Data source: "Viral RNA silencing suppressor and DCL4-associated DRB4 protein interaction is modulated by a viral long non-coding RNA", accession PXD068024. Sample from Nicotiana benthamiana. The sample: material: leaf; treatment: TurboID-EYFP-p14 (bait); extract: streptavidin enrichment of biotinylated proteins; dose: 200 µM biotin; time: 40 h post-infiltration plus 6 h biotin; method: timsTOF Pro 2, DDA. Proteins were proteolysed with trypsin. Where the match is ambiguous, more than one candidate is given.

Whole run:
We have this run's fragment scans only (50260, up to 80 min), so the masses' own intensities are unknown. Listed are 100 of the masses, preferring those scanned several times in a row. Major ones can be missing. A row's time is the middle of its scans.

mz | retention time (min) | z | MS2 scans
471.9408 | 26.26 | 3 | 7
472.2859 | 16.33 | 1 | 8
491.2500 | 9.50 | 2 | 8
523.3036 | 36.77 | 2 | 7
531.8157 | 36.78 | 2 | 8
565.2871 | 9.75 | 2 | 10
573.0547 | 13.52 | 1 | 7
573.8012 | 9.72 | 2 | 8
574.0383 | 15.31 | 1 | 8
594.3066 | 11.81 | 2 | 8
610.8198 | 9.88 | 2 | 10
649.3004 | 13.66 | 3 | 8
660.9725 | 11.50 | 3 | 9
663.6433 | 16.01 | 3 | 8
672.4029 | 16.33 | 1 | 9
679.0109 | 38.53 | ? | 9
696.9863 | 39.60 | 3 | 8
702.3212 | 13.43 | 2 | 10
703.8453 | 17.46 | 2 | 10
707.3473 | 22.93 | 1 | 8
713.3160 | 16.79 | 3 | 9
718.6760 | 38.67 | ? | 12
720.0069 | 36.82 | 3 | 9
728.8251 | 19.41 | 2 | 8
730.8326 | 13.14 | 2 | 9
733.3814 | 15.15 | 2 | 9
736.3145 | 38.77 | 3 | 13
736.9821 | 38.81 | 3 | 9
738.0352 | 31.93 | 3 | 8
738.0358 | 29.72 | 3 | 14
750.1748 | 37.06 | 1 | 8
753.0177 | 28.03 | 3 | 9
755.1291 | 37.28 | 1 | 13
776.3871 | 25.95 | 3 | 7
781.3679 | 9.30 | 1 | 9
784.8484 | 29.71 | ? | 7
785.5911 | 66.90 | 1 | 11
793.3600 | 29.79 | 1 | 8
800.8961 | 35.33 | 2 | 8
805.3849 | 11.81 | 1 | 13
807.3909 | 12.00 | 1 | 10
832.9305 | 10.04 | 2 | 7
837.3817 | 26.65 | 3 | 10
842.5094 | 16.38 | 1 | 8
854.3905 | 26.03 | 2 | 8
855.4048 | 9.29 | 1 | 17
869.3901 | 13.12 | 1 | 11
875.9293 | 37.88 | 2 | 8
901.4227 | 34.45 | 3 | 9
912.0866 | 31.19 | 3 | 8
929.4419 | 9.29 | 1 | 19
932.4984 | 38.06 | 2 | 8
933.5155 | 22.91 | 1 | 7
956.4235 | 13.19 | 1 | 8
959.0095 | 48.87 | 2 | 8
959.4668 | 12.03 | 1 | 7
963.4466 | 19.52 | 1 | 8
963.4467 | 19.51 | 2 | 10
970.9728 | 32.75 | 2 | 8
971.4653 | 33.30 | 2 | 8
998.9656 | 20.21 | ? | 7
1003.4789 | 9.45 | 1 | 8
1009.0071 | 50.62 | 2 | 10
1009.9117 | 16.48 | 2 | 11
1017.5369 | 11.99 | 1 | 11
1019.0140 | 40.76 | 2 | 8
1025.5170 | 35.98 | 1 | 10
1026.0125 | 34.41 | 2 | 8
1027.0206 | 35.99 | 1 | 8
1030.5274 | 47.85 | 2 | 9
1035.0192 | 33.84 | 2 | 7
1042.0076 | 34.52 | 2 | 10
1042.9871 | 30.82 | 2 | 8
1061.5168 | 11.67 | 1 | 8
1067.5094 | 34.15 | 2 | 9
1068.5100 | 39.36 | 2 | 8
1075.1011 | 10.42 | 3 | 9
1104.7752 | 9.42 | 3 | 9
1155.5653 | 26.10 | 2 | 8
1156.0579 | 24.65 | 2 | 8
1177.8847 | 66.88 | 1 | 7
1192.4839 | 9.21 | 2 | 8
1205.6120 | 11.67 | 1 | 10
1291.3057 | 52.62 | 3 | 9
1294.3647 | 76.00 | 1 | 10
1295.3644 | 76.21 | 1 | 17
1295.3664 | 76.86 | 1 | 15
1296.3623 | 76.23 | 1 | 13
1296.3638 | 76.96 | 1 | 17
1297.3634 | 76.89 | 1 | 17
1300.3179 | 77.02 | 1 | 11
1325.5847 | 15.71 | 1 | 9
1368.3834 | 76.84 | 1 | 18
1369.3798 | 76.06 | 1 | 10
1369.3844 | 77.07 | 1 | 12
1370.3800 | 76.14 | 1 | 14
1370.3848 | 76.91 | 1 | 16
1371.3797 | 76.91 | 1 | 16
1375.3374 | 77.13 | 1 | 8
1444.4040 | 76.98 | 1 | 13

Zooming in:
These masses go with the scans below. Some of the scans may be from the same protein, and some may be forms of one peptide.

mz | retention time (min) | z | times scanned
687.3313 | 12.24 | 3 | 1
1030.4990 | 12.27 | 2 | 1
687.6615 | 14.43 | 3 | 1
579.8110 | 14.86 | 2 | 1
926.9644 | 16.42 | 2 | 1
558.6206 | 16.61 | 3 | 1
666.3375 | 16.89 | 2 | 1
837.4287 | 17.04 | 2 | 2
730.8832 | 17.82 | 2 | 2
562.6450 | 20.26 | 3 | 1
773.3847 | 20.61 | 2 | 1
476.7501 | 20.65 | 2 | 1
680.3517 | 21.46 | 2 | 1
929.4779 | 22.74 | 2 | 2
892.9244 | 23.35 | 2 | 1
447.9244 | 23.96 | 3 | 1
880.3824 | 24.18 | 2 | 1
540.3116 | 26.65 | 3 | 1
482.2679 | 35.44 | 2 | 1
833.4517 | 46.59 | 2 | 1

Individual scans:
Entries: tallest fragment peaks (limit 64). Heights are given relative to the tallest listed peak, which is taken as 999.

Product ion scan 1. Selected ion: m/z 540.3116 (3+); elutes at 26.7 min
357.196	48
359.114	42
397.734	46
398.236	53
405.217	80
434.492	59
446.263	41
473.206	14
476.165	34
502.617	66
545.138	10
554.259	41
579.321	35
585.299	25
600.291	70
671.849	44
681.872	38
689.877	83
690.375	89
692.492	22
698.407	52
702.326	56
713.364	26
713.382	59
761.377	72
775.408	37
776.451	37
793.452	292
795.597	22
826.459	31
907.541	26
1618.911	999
Top candidate: LKDDQLLPLHAIDK - fairly high, 90%
Source protein: Probable carboxylesterase 120 (LOC104245148, A0A1U7Y4I0, Nicotiana sylvestris)
Fragment assignments: 357.196 b6 2+; 405.217 b7-NH3 2+; 446.263 y4; 502.617 y13 3+; 600.291 b5; 713.382 b6; 793.452 y7; 826.459 b7; 1618.911 parent

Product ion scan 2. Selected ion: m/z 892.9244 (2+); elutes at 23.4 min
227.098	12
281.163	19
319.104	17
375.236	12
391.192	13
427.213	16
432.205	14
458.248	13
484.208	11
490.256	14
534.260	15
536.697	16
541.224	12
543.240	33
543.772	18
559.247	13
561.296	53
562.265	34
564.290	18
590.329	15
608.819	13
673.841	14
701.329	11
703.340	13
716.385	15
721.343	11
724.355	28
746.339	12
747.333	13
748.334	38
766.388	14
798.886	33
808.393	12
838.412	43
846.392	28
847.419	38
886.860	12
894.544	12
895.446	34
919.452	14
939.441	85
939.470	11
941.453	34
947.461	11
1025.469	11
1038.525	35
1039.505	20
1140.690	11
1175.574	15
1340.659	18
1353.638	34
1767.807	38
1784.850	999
Top candidate: STKDEWVTNYADLSR - high, 99%
Source protein: Probable carboxylesterase 120 (LOC104245148, A0A1U7Y4I0, Nicotiana sylvestris)
Fragment assignments: 375.236 y3; 432.205 b4; 490.256 y4; 543.240 b5-H2O; 559.247 internal-KDEW; 561.296 y5; 724.355 y6; 747.333 b6; 798.886 y13 2+; 838.412 y7; 846.392 b7; 919.452 a8; 939.441 y8; 947.461 b8; 1038.525 y9; 1353.638 y11

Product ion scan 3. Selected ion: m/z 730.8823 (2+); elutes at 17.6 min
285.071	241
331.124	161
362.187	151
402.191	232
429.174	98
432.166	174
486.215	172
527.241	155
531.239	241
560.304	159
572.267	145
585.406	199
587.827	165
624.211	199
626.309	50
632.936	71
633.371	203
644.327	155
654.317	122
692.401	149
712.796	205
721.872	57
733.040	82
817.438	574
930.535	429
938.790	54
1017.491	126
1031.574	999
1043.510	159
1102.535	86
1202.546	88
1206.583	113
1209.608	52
Top candidate: SQDVTISQDQLVK - fairly high, 90%
Source protein: Eukaryotic translation initiation factor 4G (LOC104231628, A0A1U7WZW5, Nicotiana sylvestris)
Fragment assignments: 331.124 b3; 531.239 b5; 626.309 b6-H2O; 644.327 b6; 721.872 parent-H2O 2+; 817.438 y7; 930.535 y8; 1031.574 y9

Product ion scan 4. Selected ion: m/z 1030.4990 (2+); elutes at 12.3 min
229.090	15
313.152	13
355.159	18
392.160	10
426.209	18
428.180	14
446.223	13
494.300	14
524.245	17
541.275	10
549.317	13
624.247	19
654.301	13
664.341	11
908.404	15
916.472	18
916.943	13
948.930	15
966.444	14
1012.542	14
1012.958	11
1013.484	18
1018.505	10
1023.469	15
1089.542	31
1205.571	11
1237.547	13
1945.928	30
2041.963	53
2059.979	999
Top candidate: NNSKPLSDDAPQEDLTSTK - fairly high, 90%
Source protein: Eukaryotic translation initiation factor 4G (LOC104231628, A0A1U7WZW5, Nicotiana sylvestris)
Fragment assignments: 229.090 b2; 426.209 b4-H2O; 524.245 b5-NH3; 541.275 b5; 549.317 y5; 664.341 y6; 948.930 b18-NH3 2+; 1018.505 y9; 1089.542 y10; 1945.928 y18; 2059.979 parent

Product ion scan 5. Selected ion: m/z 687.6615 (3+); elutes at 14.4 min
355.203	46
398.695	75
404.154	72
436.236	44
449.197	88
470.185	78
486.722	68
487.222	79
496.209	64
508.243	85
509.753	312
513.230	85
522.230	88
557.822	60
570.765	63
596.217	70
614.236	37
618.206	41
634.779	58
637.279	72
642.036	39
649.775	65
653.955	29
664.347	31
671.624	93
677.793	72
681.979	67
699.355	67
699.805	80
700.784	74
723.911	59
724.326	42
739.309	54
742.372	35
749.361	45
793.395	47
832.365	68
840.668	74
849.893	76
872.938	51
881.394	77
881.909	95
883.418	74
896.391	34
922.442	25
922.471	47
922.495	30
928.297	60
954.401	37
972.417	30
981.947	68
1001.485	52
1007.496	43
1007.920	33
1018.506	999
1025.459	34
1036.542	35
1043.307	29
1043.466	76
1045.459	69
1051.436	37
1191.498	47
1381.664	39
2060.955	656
Top candidate: NN[Deamidated]SKPLSDDAPQEDLTSTK - low, 45%; or N[Deamidated]NSKPLSDDAPQEDLTSTK - low, 40%
Source protein: Eukaryotic translation initiation factor 4G (LOC104231628, A0A1U7WZW5, Nicotiana sylvestris)
Fragment assignments under the best match: 436.236 y4; 470.185 internal-PQED; 486.722 b9 2+; 487.222 b9 2+ isotope; 509.753 y9 2+; 513.230 b10-H2O 2+; 522.230 b10 2+; 570.765 b11 2+; 634.779 b12 2+; 664.347 y6; 681.979 parent-NH3 3+; 742.372 b7; 793.395 y7; 872.938 y16 2+; 954.401 b9-H2O; 972.417 b9; 1001.485 y9-NH3; 1018.506 y9; 1025.459 b10-H2O; 1043.466 b10; 2060.955 parent

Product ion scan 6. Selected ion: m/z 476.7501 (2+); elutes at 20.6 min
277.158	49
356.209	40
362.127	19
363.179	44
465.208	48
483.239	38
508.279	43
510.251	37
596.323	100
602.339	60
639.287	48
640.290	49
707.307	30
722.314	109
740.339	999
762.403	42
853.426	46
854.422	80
Top candidate: VITEFGMR - high, 99%
Source protein: Peroxisomal fatty acid beta-oxidation multifunctional protein AIM1-like (LOC104235287, A0A1U7XCC7, Nicotiana sylvestris)
Fragment assignments: 363.179 y3; 510.251 y4; 639.287 y5; 740.339 y6; 853.426 y7

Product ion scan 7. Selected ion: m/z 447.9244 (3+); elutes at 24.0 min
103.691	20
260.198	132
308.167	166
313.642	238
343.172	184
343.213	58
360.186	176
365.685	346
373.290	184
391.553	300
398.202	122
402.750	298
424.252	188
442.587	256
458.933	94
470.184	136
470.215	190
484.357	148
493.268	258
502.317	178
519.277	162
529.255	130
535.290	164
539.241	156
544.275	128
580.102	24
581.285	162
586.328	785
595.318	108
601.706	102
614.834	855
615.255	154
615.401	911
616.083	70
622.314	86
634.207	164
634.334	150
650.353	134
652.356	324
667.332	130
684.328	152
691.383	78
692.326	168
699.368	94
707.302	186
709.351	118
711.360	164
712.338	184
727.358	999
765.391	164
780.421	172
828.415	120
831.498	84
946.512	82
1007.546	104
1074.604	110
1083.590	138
Top candidate: LGPKDESLEILK - high, 99%
Source protein: Peroxisomal fatty acid beta-oxidation multifunctional protein AIM1-like (LOC104235287, A0A1U7XCC7, Nicotiana sylvestris)
Fragment assignments: 260.198 y2; 343.213 y6-NH3 2+; 398.202 internal-GPKD; 493.268 b5-H2O; 502.317 y4; 586.328 y10 2+; 614.834 y11 2+; 615.401 y5; 622.314 b6-H2O; 699.368 a7; 709.351 b7-H2O; 727.358 b7; 831.498 y7; 946.512 y8; 1074.604 y9

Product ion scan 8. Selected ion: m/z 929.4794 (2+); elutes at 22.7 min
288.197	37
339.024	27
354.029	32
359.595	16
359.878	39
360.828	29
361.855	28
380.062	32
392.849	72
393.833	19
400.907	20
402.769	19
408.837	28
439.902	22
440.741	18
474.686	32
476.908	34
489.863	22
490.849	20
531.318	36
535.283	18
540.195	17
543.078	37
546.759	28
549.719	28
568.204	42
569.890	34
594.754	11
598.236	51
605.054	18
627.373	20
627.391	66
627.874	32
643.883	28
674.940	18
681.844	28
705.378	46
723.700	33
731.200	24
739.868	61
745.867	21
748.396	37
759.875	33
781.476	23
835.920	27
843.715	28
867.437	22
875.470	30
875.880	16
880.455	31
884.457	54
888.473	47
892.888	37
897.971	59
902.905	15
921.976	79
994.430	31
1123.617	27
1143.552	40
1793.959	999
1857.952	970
Top candidate: unidentified

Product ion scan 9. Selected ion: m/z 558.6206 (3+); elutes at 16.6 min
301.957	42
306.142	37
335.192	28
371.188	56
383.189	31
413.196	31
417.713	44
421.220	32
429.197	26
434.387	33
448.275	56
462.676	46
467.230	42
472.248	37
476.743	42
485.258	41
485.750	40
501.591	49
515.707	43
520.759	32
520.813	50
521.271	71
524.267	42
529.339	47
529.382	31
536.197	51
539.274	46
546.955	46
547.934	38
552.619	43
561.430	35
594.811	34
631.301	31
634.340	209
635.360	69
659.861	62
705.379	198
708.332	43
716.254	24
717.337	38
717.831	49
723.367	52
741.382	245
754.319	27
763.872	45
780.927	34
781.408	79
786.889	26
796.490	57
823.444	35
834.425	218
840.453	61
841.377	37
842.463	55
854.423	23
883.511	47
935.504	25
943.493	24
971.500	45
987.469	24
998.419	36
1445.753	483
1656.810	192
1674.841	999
Top candidate: KDELAPSVEAGEITSK - fairly high, 90%
Source protein: Eukaryotic translation initiation factor 4G (LOC104231628, A0A1U7WZW5, Nicotiana sylvestris)
Fragment assignments: 335.192 y3; 371.188 b7 2+; 417.713 y8 2+; 429.197 internal-DELA; 448.275 y4; 476.743 b9-NH3 2+; 520.759 b10 2+; 539.274 b5-H2O; 552.619 parent-H2O 3+; 594.811 y12 2+; 634.340 y6; 705.379 y7; 723.367 b7-H2O; 741.382 b7; 834.425 y8; 840.453 b8

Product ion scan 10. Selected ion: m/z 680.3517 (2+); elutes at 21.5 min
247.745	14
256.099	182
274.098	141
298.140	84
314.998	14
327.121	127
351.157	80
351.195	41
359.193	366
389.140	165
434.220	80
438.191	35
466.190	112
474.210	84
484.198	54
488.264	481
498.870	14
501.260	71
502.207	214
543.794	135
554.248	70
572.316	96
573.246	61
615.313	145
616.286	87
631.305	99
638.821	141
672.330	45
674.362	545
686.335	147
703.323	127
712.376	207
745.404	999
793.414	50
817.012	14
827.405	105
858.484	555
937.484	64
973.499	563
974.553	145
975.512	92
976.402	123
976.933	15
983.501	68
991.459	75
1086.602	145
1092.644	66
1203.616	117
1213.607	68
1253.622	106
Top candidate: ASDIDIASVHGFK - high, 99%
Source protein: Peroxisomal fatty acid beta-oxidation multifunctional protein AIM1-like (LOC104235287, A0A1U7XCC7, Nicotiana sylvestris)
Fragment assignments: 274.098 b3; 484.198 b5-H2O; 488.264 y4; 502.207 b5; 543.794 y10 2+; 674.362 y6; 686.335 b7; 745.404 y7; 858.484 y8; 973.499 y9; 1086.602 y10; 1213.607 b12

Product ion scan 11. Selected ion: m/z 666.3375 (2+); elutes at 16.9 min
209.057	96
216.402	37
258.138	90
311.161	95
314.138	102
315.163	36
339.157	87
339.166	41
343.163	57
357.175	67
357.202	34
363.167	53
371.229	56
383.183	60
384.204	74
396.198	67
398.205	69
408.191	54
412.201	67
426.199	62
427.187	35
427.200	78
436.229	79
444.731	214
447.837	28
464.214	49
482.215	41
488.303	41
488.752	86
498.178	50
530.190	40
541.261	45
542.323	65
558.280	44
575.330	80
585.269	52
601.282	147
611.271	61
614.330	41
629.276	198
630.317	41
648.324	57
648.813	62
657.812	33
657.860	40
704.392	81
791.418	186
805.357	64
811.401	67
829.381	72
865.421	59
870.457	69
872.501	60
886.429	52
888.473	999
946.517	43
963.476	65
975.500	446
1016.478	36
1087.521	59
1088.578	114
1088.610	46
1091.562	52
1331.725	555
Top candidate: ENLSPSESVELK - high, 99%
Source protein: Eukaryotic translation initiation factor 4G (LOC104231628, A0A1U7WZW5, Nicotiana sylvestris)
Fragment assignments: 315.163 internal-NLS; 339.166 b3-H2O; 357.175 b3; 371.229 y3-H2O; 426.199 b4-H2O; 427.187 b4-NH3; 436.229 y8-NH3 2+; 444.731 y8 2+; 488.303 y4; 541.261 b5; 575.330 y5; 611.271 b6-NH3; 629.276 internal-PSESVE; 657.812 parent-NH3 2+; 704.392 y6; 791.418 y7; 870.457 y8-H2O; 888.473 y8; 975.500 y9; 1088.578 y10

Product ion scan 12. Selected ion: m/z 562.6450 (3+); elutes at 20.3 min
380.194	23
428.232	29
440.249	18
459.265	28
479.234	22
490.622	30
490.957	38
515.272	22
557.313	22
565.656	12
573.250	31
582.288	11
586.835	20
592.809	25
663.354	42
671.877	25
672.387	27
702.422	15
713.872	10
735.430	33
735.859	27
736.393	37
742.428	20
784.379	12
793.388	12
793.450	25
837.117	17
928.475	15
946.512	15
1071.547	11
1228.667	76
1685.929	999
Top candidate: TDKLGPKDESLEILK - fairly high, 90%
Source protein: Peroxisomal fatty acid beta-oxidation multifunctional protein AIM1-like (LOC104235287, A0A1U7XCC7, Nicotiana sylvestris)
Fragment assignments: 428.232 b8 2+; 440.249 b4-H2O; 490.622 y13 3+; 490.957 y13 3+ isotope; 592.809 b11 2+; 713.872 b13 2+; 735.430 y13 2+; 946.512 y8; 1071.547 b10; 1228.667 y11; 1685.929 parent

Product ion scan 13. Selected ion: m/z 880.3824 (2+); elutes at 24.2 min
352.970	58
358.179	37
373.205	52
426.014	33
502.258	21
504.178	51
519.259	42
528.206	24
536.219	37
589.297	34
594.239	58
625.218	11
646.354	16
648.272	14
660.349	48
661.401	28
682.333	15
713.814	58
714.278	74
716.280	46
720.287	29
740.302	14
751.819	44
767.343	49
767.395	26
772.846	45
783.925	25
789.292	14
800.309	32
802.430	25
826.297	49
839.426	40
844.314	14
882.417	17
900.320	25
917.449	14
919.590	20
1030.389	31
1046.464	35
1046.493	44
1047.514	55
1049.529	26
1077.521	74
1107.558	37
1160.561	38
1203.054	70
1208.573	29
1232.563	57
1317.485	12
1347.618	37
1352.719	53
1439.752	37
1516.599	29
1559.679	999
Top candidate: AEPDDWEDAADISTPK - high, 99%
Source protein: Eukaryotic translation initiation factor 4G (LOC104231628, A0A1U7WZW5, Nicotiana sylvestris)
Fragment assignments: 660.349 y6; 714.278 b6; 802.430 y8; 917.449 y9; 1046.493 y10; 1232.563 y11; 1347.618 y12; 1516.599 b14; 1559.679 y14

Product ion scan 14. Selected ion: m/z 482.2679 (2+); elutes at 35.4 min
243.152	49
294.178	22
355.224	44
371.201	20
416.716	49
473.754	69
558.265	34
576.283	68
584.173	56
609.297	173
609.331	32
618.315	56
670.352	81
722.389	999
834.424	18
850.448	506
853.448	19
Top candidate: IQIEWFK - high, 99%
Source protein: acetate--CoA ligase (LOC104247783, A0A1U7YGA6, Nicotiana sylvestris)
Fragment assignments: 294.178 y2; 416.716 y6-H2O 2+; 473.754 parent-NH3 2+; 609.297 y4; 670.352 b5; 722.389 y5; 850.448 y6

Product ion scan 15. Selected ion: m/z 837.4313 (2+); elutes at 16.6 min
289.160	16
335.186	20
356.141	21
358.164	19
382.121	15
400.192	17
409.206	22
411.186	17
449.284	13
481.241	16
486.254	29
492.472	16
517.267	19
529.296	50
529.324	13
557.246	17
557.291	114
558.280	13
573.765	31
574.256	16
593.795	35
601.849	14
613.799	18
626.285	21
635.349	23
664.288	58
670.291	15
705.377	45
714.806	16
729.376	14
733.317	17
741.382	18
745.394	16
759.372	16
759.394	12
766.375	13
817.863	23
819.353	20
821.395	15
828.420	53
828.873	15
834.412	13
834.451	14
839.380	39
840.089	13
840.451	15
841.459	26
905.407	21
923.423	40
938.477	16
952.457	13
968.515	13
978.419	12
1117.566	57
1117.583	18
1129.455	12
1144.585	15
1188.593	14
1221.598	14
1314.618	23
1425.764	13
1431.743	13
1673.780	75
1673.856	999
Same neutral mass as scan 9, in a different charge state and at about the same time. The peaks in common include scan 9's b7, b8, y3, y7 and y8.
Top candidate: KDELAPSVEAGEITSK - fairly high, 90%
Source protein: Eukaryotic translation initiation factor 4G (LOC104231628, A0A1U7WZW5, Nicotiana sylvestris)
Fragment assignments: 335.186 y3; 356.141 b3-NH3; 409.206 y8-NH3 2+; 486.254 b4; 529.296 a5; 557.291 b5; 613.799 b12 2+; 705.377 y7; 741.382 b7; 828.420 parent-H2O 2+; 834.412 y8; 840.451 b8; 952.457 b9-NH3; 1117.566 y11; 1188.593 y12; 1673.856 parent

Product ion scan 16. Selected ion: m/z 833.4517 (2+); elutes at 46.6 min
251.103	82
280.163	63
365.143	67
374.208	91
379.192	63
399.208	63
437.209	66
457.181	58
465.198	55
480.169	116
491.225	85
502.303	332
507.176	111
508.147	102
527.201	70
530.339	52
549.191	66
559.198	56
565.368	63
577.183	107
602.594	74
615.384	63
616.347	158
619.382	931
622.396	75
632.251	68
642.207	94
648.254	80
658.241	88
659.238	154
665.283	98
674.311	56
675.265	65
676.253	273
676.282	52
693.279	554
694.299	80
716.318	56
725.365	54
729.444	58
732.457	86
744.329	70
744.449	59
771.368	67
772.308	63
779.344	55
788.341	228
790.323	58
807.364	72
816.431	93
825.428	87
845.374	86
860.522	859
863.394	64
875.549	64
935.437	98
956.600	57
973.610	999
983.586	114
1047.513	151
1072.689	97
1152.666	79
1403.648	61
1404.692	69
Top candidate: no confident match

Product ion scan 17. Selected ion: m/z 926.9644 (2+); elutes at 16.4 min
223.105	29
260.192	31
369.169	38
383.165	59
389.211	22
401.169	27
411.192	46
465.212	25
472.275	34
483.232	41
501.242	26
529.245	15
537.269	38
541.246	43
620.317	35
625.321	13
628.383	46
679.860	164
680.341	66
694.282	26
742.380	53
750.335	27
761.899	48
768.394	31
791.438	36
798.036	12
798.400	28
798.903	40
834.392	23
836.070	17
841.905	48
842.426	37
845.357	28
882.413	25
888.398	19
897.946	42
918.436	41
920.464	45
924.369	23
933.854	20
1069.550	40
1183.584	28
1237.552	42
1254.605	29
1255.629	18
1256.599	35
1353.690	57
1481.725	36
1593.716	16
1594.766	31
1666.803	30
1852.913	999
Top candidate: AVSNQVADNYYRPDLK - high, 99%
Source protein: 60S ribosomal protein L28-1-like (LOC104242253, A0A1U7Y9S3, Nicotiana sylvestris)
Fragment assignments: 260.192 y2; 472.275 y4; 628.383 y5; 791.438 y6; 798.400 y13 2+; 798.903 y13 2+ isotope; 841.905 y14 2+; 918.436 parent-NH3 2+; 1183.584 y9; 1254.605 y10; 1353.690 y11; 1481.725 y12; 1593.716 b14; 1852.913 parent

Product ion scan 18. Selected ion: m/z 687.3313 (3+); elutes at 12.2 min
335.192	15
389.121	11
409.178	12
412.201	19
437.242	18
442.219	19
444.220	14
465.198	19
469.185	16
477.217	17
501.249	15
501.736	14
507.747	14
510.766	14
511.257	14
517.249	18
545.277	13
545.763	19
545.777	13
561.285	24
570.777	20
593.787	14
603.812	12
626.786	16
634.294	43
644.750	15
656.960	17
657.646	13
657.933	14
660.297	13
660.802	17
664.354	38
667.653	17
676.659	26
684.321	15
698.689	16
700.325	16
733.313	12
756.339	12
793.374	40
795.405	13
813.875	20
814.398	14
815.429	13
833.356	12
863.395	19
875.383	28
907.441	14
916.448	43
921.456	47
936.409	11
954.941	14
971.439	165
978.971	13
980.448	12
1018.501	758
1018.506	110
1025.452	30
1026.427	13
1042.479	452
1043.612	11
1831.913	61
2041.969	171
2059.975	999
Top candidate: NNSKPLSDDAPQEDLTSTK - high, 99%
Source protein: Eukaryotic translation initiation factor 4G (LOC104231628, A0A1U7WZW5, Nicotiana sylvestris)
Fragment assignments: 335.192 y3; 444.220 b4; 477.217 b9-H2O 2+; 501.249 y9-NH3 2+; 545.277 y10 2+; 545.777 y10 2+ isotope; 593.787 y11-H2O 2+; 634.294 b12 2+; 660.297 y12 2+; 660.802 y12 2+ isotope; 664.354 y6; 684.321 internal-PQEDLT; 756.339 b14 2+; 863.395 b16 2+; 907.441 y17-H2O 2+; 916.448 y17 2+; 921.456 y8; 971.439 b9; 1018.506 y9; 1025.452 b10-NH3; 1042.479 b10; 1831.913 y17; 2059.975 parent

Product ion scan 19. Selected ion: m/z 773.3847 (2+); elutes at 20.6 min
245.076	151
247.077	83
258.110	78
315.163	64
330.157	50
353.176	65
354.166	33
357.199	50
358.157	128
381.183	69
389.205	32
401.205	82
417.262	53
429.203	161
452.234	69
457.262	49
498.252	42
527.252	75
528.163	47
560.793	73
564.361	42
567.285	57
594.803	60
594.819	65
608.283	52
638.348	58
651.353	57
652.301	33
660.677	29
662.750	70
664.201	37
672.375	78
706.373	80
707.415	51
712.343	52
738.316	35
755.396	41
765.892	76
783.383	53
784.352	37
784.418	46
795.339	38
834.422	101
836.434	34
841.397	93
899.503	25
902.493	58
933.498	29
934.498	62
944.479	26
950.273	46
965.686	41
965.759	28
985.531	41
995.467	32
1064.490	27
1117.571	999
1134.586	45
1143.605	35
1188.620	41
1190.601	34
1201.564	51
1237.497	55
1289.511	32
Compared with scan 15, this peptide measures about 128.09 Da lighter. Shared peaks include scan 15's y8 and y11. Moved by the same mass: scan 15's b4 to 358.157 (b3 here), b5 to 429.203 (b4 here), b8 to 712.343 (b7 here).
Top candidate: DELAPSVEAGEITSK - fairly high, 90%
Source protein: Eukaryotic translation initiation factor 4G (LOC104231628, A0A1U7WZW5, Nicotiana sylvestris)
Fragment assignments: 245.076 b2; 258.110 internal-EAG; 358.157 b3; 401.205 a4; 429.203 b4; 594.803 y12 2+; 651.353 y13 2+; 712.343 b7; 834.422 y8; 841.397 b8; 933.498 y9; 1117.571 y11; 1188.620 y12

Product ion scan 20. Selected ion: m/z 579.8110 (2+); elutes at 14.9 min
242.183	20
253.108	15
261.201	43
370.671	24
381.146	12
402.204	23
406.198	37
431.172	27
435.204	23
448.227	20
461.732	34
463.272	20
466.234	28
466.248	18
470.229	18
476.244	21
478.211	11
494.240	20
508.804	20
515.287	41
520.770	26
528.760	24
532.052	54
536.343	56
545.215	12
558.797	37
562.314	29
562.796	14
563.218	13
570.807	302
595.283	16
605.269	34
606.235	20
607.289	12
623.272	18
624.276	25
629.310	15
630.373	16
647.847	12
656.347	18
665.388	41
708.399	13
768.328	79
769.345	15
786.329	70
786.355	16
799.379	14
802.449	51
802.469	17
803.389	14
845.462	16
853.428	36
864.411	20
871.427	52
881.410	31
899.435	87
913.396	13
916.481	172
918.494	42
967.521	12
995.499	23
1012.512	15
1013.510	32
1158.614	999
Top candidate: EINHEYLLK - high, 99%
Source protein: Peroxisomal fatty acid beta-oxidation multifunctional protein AIM1-like (LOC104235287, A0A1U7XCC7, Nicotiana sylvestris)
Fragment assignments: 406.198 internal-EYL; 494.240 b4; 515.287 y8 2+; 536.343 y4; 570.807 parent-H2O 2+; 595.283 a5; 605.269 b5-H2O; 623.272 b5; 665.388 y5; 768.328 b6-H2O; 786.329 b6; 802.449 y6; 871.427 a7; 881.410 b7-H2O; 899.435 b7; 916.481 y7; 995.499 b8-NH3; 1012.512 b8; 1158.614 parent

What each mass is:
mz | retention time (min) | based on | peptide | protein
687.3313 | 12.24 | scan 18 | NNSKPLSDDAPQEDLTSTK | Eukaryotic translation initiation factor 4G (A0A1U7WZW5)
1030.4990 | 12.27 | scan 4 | NNSKPLSDDAPQEDLTSTK | Eukaryotic translation initiation factor 4G (A0A1U7WZW5)
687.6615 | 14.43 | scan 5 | NN[Deamidated]SKPLSDDAPQEDLTSTK (site uncertain) | Eukaryotic translation initiation factor 4G (A0A1U7WZW5)
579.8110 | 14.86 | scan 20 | EINHEYLLK | Peroxisomal fatty acid beta-oxidation multifunctional protein AIM1-like (A0A1U7XCC7)
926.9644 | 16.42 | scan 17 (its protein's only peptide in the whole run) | AVSNQVADNYYRPDLK | 60S ribosomal protein L28-1-like (A0A1U7Y9S3) (rests on one peptide)
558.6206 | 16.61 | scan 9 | KDELAPSVEAGEITSK | Eukaryotic translation initiation factor 4G (A0A1U7WZW5)
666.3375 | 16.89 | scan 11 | ENLSPSESVELK | Eukaryotic translation initiation factor 4G (A0A1U7WZW5)
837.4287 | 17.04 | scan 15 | KDELAPSVEAGEITSK | Eukaryotic translation initiation factor 4G (A0A1U7WZW5)
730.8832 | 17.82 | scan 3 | SQDVTISQDQLVK | Eukaryotic translation initiation factor 4G (A0A1U7WZW5)
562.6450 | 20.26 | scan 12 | TDKLGPKDESLEILK | Peroxisomal fatty acid beta-oxidation multifunctional protein AIM1-like (A0A1U7XCC7)
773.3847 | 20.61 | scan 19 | DELAPSVEAGEITSK | Eukaryotic translation initiation factor 4G (A0A1U7WZW5)
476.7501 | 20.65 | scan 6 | VITEFGMR | Peroxisomal fatty acid beta-oxidation multifunctional protein AIM1-like (A0A1U7XCC7)
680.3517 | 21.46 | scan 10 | ASDIDIASVHGFK | Peroxisomal fatty acid beta-oxidation multifunctional protein AIM1-like (A0A1U7XCC7)
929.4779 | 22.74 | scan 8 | unassigned | -
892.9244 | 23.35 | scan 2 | STKDEWVTNYADLSR | Probable carboxylesterase 120 (A0A1U7Y4I0)
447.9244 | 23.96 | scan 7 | LGPKDESLEILK | Peroxisomal fatty acid beta-oxidation multifunctional protein AIM1-like (A0A1U7XCC7)
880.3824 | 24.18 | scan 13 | AEPDDWEDAADISTPK | Eukaryotic translation initiation factor 4G (A0A1U7WZW5)
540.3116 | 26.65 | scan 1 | LKDDQLLPLHAIDK | Probable carboxylesterase 120 (A0A1U7Y4I0)
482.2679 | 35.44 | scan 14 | IQIEWFK | acetate--CoA ligase (A0A1U7YGA6)
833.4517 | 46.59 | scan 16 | unassigned | -

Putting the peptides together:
- Scans 1 and 2: 2 peptides of Probable carboxylesterase 120 (LOC104245148, A0A1U7Y4I0, Nicotiana sylvestris). These scans cover residues 143-157 and 211-224 of its 325 residues.
- Scans 3, 4, 5, 9, 11, 13, 15, 18 and 19: 6 peptides of Eukaryotic translation initiation factor 4G (LOC104231628, A0A1U7WZW5, Nicotiana sylvestris). These scans cover residues 641-652, 894-928, 935-950 and 1680-1692 of its 1802 residues.
- Scans 6, 7, 10, 12 and 20: 5 peptides of Peroxisomal fatty acid beta-oxidation multifunctional protein AIM1-like (LOC104235287, A0A1U7XCC7, Nicotiana sylvestris). These scans cover residues 215-229, 334-342, 517-524 and 643-655 of its 710 residues.